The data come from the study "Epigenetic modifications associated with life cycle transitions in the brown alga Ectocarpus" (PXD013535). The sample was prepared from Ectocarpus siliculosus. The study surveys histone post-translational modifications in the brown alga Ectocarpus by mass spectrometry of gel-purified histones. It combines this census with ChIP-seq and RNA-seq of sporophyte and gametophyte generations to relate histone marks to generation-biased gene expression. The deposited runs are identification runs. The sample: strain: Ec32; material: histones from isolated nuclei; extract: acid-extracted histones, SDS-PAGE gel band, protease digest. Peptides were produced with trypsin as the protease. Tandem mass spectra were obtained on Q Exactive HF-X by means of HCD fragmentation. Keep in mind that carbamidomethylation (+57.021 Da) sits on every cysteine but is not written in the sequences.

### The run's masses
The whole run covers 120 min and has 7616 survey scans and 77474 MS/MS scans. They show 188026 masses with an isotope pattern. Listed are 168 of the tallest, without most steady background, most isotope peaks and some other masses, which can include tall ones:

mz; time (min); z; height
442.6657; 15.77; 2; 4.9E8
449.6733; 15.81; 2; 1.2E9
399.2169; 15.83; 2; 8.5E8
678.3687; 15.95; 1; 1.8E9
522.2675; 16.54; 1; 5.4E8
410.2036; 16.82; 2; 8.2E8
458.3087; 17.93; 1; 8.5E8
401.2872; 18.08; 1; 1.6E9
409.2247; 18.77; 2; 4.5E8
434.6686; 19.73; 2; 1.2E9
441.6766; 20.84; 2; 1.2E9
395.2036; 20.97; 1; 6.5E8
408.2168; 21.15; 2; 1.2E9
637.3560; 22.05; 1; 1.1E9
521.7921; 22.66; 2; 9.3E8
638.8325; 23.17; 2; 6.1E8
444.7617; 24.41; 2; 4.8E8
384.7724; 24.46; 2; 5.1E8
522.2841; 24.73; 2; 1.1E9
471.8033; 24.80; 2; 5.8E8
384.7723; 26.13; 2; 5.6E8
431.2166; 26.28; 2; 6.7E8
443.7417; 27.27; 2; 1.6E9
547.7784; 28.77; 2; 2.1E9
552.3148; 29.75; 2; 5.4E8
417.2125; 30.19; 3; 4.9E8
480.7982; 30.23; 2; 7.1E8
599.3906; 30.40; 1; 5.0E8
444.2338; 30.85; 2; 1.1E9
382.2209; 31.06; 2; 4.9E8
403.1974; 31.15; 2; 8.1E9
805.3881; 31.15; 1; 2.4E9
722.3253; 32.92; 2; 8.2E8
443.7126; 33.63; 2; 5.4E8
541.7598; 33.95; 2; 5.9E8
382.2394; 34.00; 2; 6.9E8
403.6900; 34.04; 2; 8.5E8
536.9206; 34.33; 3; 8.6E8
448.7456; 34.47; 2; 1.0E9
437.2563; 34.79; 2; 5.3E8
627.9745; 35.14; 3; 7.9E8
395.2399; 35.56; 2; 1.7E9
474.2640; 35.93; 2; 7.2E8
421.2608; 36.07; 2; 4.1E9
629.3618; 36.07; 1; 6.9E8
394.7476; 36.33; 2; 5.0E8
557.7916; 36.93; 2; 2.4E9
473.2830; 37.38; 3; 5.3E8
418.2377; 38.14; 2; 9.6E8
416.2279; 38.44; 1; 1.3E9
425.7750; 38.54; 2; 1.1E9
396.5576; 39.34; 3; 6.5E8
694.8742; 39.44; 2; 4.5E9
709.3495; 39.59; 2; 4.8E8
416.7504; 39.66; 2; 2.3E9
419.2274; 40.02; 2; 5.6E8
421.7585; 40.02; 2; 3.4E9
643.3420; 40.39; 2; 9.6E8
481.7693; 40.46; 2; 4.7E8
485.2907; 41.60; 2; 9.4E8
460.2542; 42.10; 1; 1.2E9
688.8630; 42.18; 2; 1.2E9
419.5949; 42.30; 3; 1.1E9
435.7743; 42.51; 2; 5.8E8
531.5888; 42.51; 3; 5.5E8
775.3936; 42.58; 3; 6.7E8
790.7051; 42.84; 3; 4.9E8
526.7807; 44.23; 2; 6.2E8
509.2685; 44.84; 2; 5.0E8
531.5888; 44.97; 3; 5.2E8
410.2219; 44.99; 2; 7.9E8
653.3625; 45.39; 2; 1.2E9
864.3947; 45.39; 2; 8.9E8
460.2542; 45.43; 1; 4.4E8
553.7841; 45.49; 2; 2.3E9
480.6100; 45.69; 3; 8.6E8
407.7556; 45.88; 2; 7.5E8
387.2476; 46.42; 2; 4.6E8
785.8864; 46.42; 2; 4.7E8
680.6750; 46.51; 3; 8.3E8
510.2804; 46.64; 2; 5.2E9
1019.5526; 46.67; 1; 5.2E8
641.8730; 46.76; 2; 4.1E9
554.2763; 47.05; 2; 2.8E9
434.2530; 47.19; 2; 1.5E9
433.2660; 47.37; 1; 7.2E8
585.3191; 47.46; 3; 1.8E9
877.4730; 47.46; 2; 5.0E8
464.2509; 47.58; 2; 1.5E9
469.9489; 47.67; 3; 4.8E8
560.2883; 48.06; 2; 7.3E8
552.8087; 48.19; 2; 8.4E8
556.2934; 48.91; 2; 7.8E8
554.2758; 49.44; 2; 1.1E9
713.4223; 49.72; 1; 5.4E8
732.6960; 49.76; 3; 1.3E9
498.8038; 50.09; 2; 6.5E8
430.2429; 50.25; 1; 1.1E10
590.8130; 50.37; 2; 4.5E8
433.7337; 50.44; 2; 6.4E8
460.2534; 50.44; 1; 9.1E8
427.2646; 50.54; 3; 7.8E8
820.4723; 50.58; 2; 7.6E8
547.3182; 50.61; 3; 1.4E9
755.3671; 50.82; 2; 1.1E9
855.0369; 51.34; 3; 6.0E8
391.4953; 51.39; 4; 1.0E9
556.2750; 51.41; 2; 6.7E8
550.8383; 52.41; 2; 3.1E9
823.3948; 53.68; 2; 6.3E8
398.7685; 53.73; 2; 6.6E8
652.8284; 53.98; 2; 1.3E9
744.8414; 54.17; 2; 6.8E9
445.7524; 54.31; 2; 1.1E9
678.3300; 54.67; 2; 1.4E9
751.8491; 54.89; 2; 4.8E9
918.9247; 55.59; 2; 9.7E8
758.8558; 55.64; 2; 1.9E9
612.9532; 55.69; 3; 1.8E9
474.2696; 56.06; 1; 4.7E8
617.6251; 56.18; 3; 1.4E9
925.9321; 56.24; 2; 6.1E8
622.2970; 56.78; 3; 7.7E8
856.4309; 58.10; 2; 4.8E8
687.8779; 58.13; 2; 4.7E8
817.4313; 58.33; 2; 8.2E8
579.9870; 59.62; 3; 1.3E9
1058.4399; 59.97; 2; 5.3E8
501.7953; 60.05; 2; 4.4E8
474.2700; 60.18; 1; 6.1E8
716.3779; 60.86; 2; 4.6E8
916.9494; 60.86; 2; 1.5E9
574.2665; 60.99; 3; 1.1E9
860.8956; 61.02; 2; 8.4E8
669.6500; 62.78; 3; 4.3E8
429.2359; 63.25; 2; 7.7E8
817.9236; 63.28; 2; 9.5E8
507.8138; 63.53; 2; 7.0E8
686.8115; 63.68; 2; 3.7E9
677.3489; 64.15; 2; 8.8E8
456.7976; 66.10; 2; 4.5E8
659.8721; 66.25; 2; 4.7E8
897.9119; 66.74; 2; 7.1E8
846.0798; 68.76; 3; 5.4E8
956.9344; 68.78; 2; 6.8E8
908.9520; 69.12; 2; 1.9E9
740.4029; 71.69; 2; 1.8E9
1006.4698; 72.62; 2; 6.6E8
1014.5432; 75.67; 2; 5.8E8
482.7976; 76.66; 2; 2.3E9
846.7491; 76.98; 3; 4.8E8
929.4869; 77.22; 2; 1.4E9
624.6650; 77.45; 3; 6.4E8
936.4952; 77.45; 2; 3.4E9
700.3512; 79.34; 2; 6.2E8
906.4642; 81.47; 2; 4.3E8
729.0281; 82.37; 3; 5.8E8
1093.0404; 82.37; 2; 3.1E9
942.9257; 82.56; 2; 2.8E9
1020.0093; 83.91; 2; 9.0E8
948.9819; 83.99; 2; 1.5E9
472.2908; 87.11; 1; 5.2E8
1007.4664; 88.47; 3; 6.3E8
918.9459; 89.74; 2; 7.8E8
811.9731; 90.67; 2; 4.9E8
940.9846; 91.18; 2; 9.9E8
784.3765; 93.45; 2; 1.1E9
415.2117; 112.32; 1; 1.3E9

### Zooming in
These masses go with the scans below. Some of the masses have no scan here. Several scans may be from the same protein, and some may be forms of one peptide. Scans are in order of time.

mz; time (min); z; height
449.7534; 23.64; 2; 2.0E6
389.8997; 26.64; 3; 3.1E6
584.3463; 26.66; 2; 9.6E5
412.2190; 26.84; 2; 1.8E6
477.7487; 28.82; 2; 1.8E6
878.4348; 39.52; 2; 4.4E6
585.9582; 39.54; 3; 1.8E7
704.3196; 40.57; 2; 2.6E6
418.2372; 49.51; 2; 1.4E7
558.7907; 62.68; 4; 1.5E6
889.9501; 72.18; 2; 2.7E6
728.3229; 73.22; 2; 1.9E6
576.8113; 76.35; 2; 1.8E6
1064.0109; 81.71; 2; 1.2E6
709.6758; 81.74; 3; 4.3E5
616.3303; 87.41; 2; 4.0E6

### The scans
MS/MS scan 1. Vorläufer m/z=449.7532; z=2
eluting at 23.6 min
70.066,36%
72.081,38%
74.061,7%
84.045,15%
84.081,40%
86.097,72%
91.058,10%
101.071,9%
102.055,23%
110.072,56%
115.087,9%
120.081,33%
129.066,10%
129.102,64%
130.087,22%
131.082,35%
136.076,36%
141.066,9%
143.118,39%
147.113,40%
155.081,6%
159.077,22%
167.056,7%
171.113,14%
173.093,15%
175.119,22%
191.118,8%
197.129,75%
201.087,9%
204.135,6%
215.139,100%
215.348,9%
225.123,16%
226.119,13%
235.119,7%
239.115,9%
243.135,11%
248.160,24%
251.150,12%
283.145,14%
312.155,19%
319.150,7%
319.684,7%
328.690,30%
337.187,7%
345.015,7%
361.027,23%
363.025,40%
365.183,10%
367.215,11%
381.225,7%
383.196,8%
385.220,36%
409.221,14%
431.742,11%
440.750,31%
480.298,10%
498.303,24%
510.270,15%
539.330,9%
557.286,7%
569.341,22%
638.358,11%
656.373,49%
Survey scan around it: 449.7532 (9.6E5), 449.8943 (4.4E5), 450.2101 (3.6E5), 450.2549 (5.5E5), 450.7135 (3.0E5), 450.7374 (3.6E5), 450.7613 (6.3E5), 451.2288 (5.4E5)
Fragment assignments:
a(2): 215.14
imm. L/I: 86.10
y(1)-H2O: 129.10
imm. H: 110.07
y(6): 656.37
y(1): 147.11
imm. K-NH3: 84.08
y(3): 385.22
int(SA-CO): 131.08
prec-H2O 2+: 440.75
y(6) 2+: 328.69
y(2): 248.16
y(4): 498.30
a(1): 102.06
int(SA): 159.08
y(1)-NH3: 130.09
y(5): 569.34
b(3)-H2O: 312.16
b(2)-H2O: 225.12
imm. E-H2O: 84.05
int(SALH): 409.22
int(LH): 251.15
y(6)-H2O: 638.36
b(2): 243.14
y(4)-H2O: 480.30
int(HT): 239.12
int(SA-H2O): 141.07
b(4)-H2O: 383.20
imm. T: 74.06
y(6)-H2O 2+: 319.68
Likeliest peptide: ELSALHTK 0.95

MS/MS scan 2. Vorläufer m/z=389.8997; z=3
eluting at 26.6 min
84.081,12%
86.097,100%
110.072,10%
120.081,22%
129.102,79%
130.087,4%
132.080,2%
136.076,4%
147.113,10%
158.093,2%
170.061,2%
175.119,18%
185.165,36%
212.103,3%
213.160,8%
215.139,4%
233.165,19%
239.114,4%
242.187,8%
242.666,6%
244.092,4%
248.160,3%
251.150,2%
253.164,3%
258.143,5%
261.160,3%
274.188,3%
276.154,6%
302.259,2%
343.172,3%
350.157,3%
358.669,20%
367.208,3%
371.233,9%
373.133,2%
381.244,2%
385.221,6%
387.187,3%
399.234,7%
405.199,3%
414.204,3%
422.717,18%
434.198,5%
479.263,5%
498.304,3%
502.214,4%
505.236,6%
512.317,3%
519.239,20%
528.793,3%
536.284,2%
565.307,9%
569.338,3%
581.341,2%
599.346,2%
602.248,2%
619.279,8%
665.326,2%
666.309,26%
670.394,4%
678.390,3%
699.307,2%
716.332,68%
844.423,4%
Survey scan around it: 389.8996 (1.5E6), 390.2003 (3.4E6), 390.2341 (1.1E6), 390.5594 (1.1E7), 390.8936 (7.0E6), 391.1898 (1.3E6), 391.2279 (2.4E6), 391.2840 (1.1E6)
Relative to scan 1, this peptide measures about 269.19 Da heavier. Shared peaks include that scan's y(1), y(2), y(3), y(4) and y(5). Moved by the same mass: scan 1's b(2) to 512.32 (b(4) here).
Fragment assignments:
imm. L/I: 86.10
y(1)-H2O: 129.10
imm. K-NH3: 84.08
y(1): 147.11
imm. H: 110.07
a(3): 371.23
b(3): 399.23
y(3): 385.22
y(1)-NH3: 130.09
b(6): 670.39
b(4): 512.32
y(2): 248.16
y(5): 569.34
y(4): 498.30
y(3)-H2O: 367.21
b(2)-NH3: 253.16
b(5): 599.35
b(5)-H2O: 581.34
Likeliest peptide: LRELSALHTK 0.99
Likely also present: IVLKPNAGSDR/3 at m/z 390.56, with y(1) 175.12, b(2) 213.16, y(4) 434.20, y(5) 505.24, y(6) 619.28, y(7) 716.33, y(8) 844.42

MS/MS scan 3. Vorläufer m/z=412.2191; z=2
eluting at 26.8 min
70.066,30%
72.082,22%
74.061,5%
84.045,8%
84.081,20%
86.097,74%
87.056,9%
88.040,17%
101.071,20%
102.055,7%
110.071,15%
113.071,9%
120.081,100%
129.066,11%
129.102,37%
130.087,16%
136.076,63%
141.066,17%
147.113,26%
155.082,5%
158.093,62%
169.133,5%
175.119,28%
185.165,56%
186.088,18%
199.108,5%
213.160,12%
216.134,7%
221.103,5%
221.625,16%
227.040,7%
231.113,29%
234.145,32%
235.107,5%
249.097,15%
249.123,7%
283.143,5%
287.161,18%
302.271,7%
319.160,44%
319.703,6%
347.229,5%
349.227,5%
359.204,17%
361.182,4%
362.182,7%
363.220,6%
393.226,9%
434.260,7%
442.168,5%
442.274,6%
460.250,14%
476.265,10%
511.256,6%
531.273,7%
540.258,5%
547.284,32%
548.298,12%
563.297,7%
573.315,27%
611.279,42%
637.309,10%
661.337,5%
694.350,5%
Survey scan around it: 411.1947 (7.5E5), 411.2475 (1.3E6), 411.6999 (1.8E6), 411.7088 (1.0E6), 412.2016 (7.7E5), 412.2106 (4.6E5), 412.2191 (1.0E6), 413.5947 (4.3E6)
Fragment assignments: nothing assigned
Likeliest peptide: unidentified

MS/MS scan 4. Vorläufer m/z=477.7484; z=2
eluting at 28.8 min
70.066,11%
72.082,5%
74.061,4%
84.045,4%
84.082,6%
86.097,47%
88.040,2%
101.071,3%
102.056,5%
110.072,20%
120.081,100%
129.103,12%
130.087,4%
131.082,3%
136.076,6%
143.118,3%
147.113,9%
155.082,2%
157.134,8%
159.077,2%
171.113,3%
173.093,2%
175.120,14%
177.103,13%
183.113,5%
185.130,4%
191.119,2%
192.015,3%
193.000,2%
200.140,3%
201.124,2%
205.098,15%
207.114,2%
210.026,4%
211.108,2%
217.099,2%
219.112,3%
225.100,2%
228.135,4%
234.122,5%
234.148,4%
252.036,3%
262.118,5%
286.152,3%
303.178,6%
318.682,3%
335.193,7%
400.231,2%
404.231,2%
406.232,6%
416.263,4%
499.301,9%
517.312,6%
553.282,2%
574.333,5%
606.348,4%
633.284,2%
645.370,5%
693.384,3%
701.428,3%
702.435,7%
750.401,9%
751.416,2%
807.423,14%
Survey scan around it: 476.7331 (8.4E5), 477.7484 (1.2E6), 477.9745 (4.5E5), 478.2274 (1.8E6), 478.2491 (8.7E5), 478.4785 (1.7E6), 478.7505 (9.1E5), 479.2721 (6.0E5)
Fragment assignments:
imm. F: 120.08
imm. L/I: 86.10
b(2): 205.10
y(9): 807.42
a(2): 177.10
y(1)-H2O: 129.10
y(8): 750.40
y(1): 147.11
int(LA-CO): 157.13
y(3): 335.19
imm. K-NH3: 84.08
y(4): 406.23
b(3): 262.12
int(SL-H2O): 183.11
a(3): 234.12
y(2): 234.15
y(1)-NH3: 130.09
imm. T: 74.06
int(LA): 185.13
y(6): 606.35
y(7): 693.38
int(SL): 201.12
int(AT): 173.09
int(AT-H2O): 155.08
Likeliest peptide: FGGSSLATSK 0.99

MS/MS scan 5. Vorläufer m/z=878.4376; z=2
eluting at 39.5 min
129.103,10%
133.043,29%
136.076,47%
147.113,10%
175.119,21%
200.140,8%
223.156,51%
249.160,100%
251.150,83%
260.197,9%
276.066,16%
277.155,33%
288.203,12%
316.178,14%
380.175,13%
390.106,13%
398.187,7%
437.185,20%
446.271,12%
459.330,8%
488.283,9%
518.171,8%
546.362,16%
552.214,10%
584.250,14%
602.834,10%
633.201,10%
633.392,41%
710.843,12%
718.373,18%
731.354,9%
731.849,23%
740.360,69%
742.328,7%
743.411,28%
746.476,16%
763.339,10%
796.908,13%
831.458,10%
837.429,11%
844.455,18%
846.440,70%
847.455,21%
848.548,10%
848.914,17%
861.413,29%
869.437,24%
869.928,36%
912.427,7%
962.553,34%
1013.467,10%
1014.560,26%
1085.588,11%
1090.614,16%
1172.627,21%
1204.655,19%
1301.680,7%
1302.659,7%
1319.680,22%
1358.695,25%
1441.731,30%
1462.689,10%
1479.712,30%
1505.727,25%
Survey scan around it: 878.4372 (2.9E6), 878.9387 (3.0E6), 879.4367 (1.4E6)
Fragment assignments:
b(2): 251.15
prec-CH4SO 2+: 846.44
a(2): 223.16
prec-NH3 2+: 869.93
y(15)-CH4SO: 1441.73
y(7): 743.41
y(10): 1014.56
y(15): 1505.73
y(14): 1358.70
prec-H2O 2+: 869.44
y(12): 1172.63
y(1): 175.12
y(8): 844.46
b(5): 584.25
b(3)-H2O: 380.18
y(4): 446.27
y(11): 1085.59
b(10): 1013.47
b(3): 398.19
y(13): 1301.68
b(9): 912.43
b(7): 742.33
Likeliest peptide: HLM[Oxidation]GESAGLTPAEATVR 0.99

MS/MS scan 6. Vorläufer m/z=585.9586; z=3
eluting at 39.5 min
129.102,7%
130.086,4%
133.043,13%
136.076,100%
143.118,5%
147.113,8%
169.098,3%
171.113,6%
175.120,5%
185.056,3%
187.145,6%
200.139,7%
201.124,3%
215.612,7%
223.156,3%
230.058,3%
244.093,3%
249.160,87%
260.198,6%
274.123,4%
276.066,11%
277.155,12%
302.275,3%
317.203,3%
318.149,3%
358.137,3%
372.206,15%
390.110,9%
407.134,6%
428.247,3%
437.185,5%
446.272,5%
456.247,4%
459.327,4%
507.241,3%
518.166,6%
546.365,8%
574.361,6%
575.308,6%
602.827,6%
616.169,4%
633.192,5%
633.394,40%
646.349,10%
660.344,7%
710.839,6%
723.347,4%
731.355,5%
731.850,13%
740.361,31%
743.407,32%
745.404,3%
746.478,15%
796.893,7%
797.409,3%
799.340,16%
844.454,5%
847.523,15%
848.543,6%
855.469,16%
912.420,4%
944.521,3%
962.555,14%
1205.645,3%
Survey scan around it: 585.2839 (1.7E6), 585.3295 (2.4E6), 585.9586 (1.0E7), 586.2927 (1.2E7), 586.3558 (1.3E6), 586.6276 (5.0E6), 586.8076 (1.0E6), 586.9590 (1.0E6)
Same neutral mass as scan 5, in a different charge state and at about the same time. Shared peaks include scan 5's b(9), y(1), y(4), y(7) and y(8).
Fragment assignments:
y(7): 743.41
b(8): 799.34
y(7) 2+: 372.21
y(6): 646.35
y(5): 575.31
y(8): 844.45
y(4): 446.27
y(1): 175.12
b(9): 912.42
a(2): 223.16
b(10) 2+: 507.24
Likeliest peptide: HLM[Oxidation]GESAGLTPAEATVR 0.90

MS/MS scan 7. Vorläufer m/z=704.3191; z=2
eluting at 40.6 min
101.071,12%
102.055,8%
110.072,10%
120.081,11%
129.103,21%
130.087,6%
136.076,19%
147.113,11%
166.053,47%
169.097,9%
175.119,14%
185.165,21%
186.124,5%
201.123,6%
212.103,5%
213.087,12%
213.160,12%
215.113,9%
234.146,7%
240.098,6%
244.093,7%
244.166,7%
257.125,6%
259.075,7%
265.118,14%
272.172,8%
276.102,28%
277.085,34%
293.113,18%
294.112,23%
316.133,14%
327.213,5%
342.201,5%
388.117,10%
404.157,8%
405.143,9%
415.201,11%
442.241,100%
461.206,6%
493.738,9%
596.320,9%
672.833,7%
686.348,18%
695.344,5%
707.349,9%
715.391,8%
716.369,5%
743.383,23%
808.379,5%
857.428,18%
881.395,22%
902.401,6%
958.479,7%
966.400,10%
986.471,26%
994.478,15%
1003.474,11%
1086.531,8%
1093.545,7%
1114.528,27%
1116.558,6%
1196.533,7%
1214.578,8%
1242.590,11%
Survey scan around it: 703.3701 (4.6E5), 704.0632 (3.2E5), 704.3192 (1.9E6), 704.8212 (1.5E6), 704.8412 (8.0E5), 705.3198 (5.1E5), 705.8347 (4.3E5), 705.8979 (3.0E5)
Fragment assignments:
b(4): 442.24
y(1): 166.05
y(2)-NH3: 277.09
y(2)-H2O: 276.10
b(10): 1114.53
b(9): 986.47
y(2): 294.11
b(7): 743.38
b(8): 857.43
int(DP): 213.09
imm. Q: 101.07
imm. F: 120.08
b(11): 1242.59
y(8): 966.40
b(6): 596.32
b(9) 2+: 493.74
y(3)-NH3: 405.14
a(7): 715.39
imm. E: 102.06
a(10): 1086.53
y(3)-H2O: 404.16
a(9): 958.48
int(NE): 244.09
int(QQ): 257.13
y(8)-CH4SO: 902.40
b(3): 327.21
Likeliest peptide: GRLDPGFNEQQM[Oxidation] 0.99

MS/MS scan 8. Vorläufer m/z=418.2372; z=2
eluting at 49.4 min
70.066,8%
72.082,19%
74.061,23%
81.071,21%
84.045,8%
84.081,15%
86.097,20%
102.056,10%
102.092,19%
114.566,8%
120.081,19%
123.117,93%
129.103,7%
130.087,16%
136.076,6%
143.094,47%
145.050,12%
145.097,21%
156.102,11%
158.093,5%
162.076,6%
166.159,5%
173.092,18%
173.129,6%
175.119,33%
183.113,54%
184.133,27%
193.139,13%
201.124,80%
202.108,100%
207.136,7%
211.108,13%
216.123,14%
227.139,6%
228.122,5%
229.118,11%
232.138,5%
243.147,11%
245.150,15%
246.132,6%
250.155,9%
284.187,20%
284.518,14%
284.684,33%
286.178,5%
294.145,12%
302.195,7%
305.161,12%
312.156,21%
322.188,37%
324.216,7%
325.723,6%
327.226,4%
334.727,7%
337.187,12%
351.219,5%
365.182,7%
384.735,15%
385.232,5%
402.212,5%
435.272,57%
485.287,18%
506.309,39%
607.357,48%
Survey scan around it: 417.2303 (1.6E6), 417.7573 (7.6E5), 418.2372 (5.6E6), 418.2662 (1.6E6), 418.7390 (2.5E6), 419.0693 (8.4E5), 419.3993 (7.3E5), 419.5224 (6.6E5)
Fragment assignments:
a(2): 201.12
y(3): 435.27
y(5): 607.36
y(4): 506.31
y(2): 322.19
y(1): 175.12
imm. T: 74.06
b(3)-H2O: 312.16
imm. L/I: 86.10
imm. V: 72.08
imm. F: 120.08
b(2)-H2O: 211.11
y(2)-NH3: 305.16
b(2): 229.12
a(1): 102.06
imm. E-H2O: 84.05
int(TAL): 286.18
y(1)-NH3: 158.09
Likeliest peptide: EVTALFR 0.90

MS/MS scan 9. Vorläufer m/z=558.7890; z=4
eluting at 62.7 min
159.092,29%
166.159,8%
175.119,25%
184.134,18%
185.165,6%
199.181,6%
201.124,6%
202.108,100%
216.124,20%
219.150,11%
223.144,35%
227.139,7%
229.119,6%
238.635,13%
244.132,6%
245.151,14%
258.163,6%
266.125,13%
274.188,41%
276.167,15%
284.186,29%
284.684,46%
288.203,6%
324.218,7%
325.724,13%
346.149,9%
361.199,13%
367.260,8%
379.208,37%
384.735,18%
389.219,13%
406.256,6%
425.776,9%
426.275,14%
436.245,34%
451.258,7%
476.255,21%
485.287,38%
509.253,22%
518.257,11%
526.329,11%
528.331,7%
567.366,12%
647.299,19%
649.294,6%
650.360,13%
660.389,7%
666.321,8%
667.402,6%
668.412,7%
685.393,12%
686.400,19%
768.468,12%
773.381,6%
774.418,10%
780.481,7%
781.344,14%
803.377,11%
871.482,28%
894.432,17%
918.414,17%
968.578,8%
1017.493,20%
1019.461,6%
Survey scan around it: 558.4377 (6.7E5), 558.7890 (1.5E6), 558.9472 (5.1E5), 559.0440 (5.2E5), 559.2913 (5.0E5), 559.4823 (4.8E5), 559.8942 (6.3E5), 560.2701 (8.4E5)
Fragment assignments:
y(2): 274.19
b(3): 379.21
imm. W: 159.09
y(1): 175.12
y(9) 2+: 509.25
b(4): 476.26
y(9): 1017.49
b(6): 686.40
y(5): 647.30
y(8): 918.41
y(3): 389.22
b(2): 266.13
b(3)-H2O: 361.20
b(4) 2+: 238.64
y(4): 518.26
y(13) 2+: 773.38
Likeliest peptide: HQLPPLWVDKVDGVEEDVR picked at isotope +1 0.90

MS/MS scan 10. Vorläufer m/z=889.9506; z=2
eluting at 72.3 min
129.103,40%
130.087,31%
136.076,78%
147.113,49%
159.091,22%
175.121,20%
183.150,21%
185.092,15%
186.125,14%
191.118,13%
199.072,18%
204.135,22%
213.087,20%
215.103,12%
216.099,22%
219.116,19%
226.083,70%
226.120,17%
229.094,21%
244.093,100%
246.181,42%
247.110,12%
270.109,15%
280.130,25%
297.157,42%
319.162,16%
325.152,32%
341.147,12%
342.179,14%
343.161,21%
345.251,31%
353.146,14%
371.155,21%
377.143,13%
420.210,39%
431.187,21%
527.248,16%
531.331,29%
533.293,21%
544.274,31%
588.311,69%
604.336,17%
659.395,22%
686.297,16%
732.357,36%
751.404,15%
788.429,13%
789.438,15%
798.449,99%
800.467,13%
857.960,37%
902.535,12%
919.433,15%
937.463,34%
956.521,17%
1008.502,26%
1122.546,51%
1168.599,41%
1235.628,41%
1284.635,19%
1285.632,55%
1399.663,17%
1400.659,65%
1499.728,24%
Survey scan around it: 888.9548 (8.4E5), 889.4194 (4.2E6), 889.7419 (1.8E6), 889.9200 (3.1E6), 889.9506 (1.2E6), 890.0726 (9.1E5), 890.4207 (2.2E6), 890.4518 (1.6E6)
Fragment assignments:
y(11): 1122.55
y(1): 147.11
y(12): 1235.63
y(1)-H2O: 129.10
y(4): 420.21
y(9): 937.46
b(5): 544.27
y(1)-NH3: 130.09
y(10): 1008.50
y(2): 204.14
y(5): 533.29
b(4): 431.19
y(6): 604.34
b(5)-NH3: 527.25
y(3): 319.16
b(2)-H2O: 185.09
y(7): 751.40
int(NNL): 342.18
y(2)-H2O: 186.13
Likeliest peptide: TTNNLLNAGEFALTDGK 0.99

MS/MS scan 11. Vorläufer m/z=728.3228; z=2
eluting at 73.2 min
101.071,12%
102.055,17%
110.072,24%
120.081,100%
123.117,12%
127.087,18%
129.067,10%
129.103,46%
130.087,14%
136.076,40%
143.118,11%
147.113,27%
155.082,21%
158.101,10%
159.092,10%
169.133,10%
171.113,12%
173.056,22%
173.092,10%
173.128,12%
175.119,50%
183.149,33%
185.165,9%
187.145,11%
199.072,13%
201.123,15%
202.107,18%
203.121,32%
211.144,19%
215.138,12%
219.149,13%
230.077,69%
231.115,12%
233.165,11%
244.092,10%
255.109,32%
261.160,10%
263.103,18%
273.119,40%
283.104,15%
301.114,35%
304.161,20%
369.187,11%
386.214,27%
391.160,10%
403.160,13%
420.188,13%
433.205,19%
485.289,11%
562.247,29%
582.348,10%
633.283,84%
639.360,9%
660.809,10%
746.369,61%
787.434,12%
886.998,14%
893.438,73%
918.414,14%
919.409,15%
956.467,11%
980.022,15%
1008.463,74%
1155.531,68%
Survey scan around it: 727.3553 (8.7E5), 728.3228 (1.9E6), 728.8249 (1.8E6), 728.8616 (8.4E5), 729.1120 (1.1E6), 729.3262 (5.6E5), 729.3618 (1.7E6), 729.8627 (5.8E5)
Fragment assignments:
imm. F: 120.08
y(5): 633.28
y(8): 1008.46
y(7): 893.44
b(3): 230.08
y(9): 1155.53
y(6): 746.37
y(1): 175.12
a(4): 273.12
b(4): 301.11
y(4): 562.25
b(2): 173.06
y(2): 304.16
y(3): 433.21
int(FD): 263.10
imm. E: 102.06
b(4)-H2O: 283.10
int(GA-CO): 101.07
int(FL-CO): 233.17
int(DGA): 244.09
int(DGAF): 391.16
int(GA): 129.07
int(FL): 261.16
Likeliest peptide: GDGAFDFLAEEER 0.99

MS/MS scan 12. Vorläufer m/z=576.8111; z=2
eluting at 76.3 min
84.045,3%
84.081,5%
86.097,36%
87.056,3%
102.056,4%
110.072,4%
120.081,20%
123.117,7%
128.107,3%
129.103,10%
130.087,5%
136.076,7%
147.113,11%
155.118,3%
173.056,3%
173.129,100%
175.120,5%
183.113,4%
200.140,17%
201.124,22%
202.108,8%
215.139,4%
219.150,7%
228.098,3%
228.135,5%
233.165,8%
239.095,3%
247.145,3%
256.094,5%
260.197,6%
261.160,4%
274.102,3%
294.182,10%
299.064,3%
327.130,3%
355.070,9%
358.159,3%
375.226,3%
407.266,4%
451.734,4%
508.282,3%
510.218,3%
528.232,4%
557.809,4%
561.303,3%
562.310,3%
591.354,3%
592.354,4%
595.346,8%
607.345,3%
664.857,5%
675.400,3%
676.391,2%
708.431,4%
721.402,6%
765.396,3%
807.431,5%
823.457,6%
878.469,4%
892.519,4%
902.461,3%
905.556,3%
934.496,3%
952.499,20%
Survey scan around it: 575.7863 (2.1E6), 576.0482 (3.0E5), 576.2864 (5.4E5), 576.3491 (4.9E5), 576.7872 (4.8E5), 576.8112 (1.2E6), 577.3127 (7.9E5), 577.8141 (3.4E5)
Fragment assignments:
a(2): 173.13
imm. L/I: 86.10
b(2): 201.12
imm. F: 120.08
y(8): 952.50
y(1): 147.11
y(1)-H2O: 129.10
y(2): 294.18
int(IF-CO): 233.17
y(5): 595.35
y(7): 823.46
imm. K-NH3: 84.08
y(1)-NH3: 130.09
int(IF): 261.16
y(6): 708.43
int(TI): 215.14
b(2)-H2O: 183.11
imm. E: 102.06
y(3): 407.27
imm. E-H2O: 84.05
y(8)-H2O: 934.50
int(IED): 358.16
Likeliest peptide: SIEDLSTIFK 0.99

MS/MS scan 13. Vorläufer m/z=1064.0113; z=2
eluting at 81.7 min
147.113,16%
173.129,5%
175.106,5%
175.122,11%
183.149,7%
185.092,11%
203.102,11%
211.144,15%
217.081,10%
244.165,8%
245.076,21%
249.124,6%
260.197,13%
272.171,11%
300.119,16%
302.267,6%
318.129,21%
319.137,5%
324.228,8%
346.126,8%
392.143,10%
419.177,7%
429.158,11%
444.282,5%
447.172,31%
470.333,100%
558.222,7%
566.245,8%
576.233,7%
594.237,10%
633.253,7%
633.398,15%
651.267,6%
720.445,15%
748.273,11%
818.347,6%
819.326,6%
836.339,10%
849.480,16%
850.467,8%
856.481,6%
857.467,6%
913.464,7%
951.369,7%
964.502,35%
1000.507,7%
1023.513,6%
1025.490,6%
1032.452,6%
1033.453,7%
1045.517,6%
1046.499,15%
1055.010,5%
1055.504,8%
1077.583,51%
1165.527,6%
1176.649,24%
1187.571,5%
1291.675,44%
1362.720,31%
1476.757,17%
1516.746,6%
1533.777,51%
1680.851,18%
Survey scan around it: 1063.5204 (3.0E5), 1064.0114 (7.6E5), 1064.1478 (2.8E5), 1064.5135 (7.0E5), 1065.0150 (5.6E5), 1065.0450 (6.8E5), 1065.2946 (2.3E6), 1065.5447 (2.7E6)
Fragment assignments:
y(4): 470.33
y(14): 1533.78
y(9): 1077.58
y(11): 1291.68
y(8): 964.50
b(4): 447.17
y(12): 1362.72
y(10): 1176.65
int(DE): 245.08
b(3): 318.13
y(15): 1680.85
y(13): 1476.76
b(3)-H2O: 300.12
y(7): 849.48
y(1): 147.11
y(5): 633.40
int(PL): 211.14
y(2): 260.20
b(7)-NH3: 748.27
b(2)-H2O: 185.09
b(4)-H2O: 429.16
b(2): 203.10
b(5): 594.24
int(DEF): 392.14
b(8): 836.34
int(TD): 217.08
int(TDE): 346.13
int(PLI): 324.23
prec-NH3 2+: 1055.50
a(5): 566.25
b(9): 951.37
int(PL-CO): 183.15
a(4): 419.18
b(5)-H2O: 576.23
b(6)-H2O: 633.25
b(6): 651.27
y(14)-NH3: 1516.75
int(FGN): 319.14
a(2): 175.11
prec-H2O 2+: 1055.01
Likeliest peptide: TTDEFGNADVLDESYPLIK 0.99

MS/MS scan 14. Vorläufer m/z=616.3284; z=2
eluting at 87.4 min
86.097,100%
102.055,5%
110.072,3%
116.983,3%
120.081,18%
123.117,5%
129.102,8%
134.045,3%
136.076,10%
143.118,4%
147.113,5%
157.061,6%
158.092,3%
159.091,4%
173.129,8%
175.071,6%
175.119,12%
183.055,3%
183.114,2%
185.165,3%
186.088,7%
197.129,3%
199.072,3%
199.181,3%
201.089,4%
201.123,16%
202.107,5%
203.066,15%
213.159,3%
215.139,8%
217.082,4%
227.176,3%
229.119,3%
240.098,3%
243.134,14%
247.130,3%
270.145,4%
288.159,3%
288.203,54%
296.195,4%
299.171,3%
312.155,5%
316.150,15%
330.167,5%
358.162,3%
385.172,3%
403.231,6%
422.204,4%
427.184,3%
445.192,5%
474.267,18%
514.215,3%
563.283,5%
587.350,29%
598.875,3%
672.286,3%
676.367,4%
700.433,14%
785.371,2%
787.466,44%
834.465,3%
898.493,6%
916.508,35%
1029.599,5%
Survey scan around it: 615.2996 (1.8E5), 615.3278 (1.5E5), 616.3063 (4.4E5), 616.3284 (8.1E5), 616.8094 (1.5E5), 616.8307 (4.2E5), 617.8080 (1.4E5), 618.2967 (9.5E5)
Fragment assignments:
imm. L/I: 86.10
y(2): 288.20
y(7): 787.47
y(8): 916.51
y(5): 587.35
y(4): 474.27
int(SL): 201.12
b(3): 316.15
b(2): 203.07
y(6): 700.43
int(IE): 243.13
y(1): 175.12
int(SL-CO): 173.13
int(IE-CO): 215.14
y(3): 403.23
y(8)-H2O: 898.49
a(2): 175.07
imm. E: 102.06
y(9): 1029.60
int(IES-H2O): 312.16
b(4): 445.19
int(IES): 330.17
int(ES): 217.08
y(1)-NH3: 158.09
int(DI): 229.12
int(DIE): 358.16
b(4)-H2O: 427.18
b(5)-H2O: 514.22
int(ES-H2O): 199.07
int(LL-CO): 199.18
int(LL): 227.18
int(SL-H2O): 183.11
Likeliest peptide: SDIESLLADLR 0.99

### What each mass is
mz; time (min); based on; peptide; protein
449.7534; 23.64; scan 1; ELSALHTK; SNR4
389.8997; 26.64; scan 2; LRELSALHTK; SNR4
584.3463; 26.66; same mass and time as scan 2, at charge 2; LRELSALHTK; SNR4
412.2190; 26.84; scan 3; unassigned; -
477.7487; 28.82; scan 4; FGGSSLATSK; AK1
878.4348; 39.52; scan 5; HLM[Oxidation]GESAGLTPAEATVR; SNR4
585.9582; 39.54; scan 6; HLM[Oxidation]GESAGLTPAEATVR; SNR4
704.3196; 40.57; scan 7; GRLDPGFNEQQM[Oxidation]; SNR4
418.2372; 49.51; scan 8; EVTALFR; SNR4
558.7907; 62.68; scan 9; HQLPPLWVDKVDGVEEDVR picked at isotope +1; SNR4
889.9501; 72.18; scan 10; TTNNLLNAGEFALTDGK; AK1
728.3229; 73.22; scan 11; GDGAFDFLAEEER; SNR4
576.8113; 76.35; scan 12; SIEDLSTIFK; SNR4
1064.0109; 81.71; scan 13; TTDEFGNADVLDESYPLIK; AK1
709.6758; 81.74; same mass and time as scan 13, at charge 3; TTDEFGNADVLDESYPLIK; AK1
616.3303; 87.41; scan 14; SDIESLLADLR; AK1

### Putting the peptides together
- Scans 1, 2, 5, 6, 7, 8, 9, 11 and 12: 8 peptides of Soluble NSF Attachment Protein (SNAP) Receptor (SNARE) (SNR4, D7G2Z0). These scans cover residues 54-72, 78-87, 110-116, 124-140, 175-187, 194-205 and 228-237 of its 307 residues.
- Scans 4, 10, 13 and 14: 4 peptides of Aspartokinase (AK1, D7FXQ9). These scans cover residues 110-119, 148-164, 189-199 and 254-272 of its 469 residues.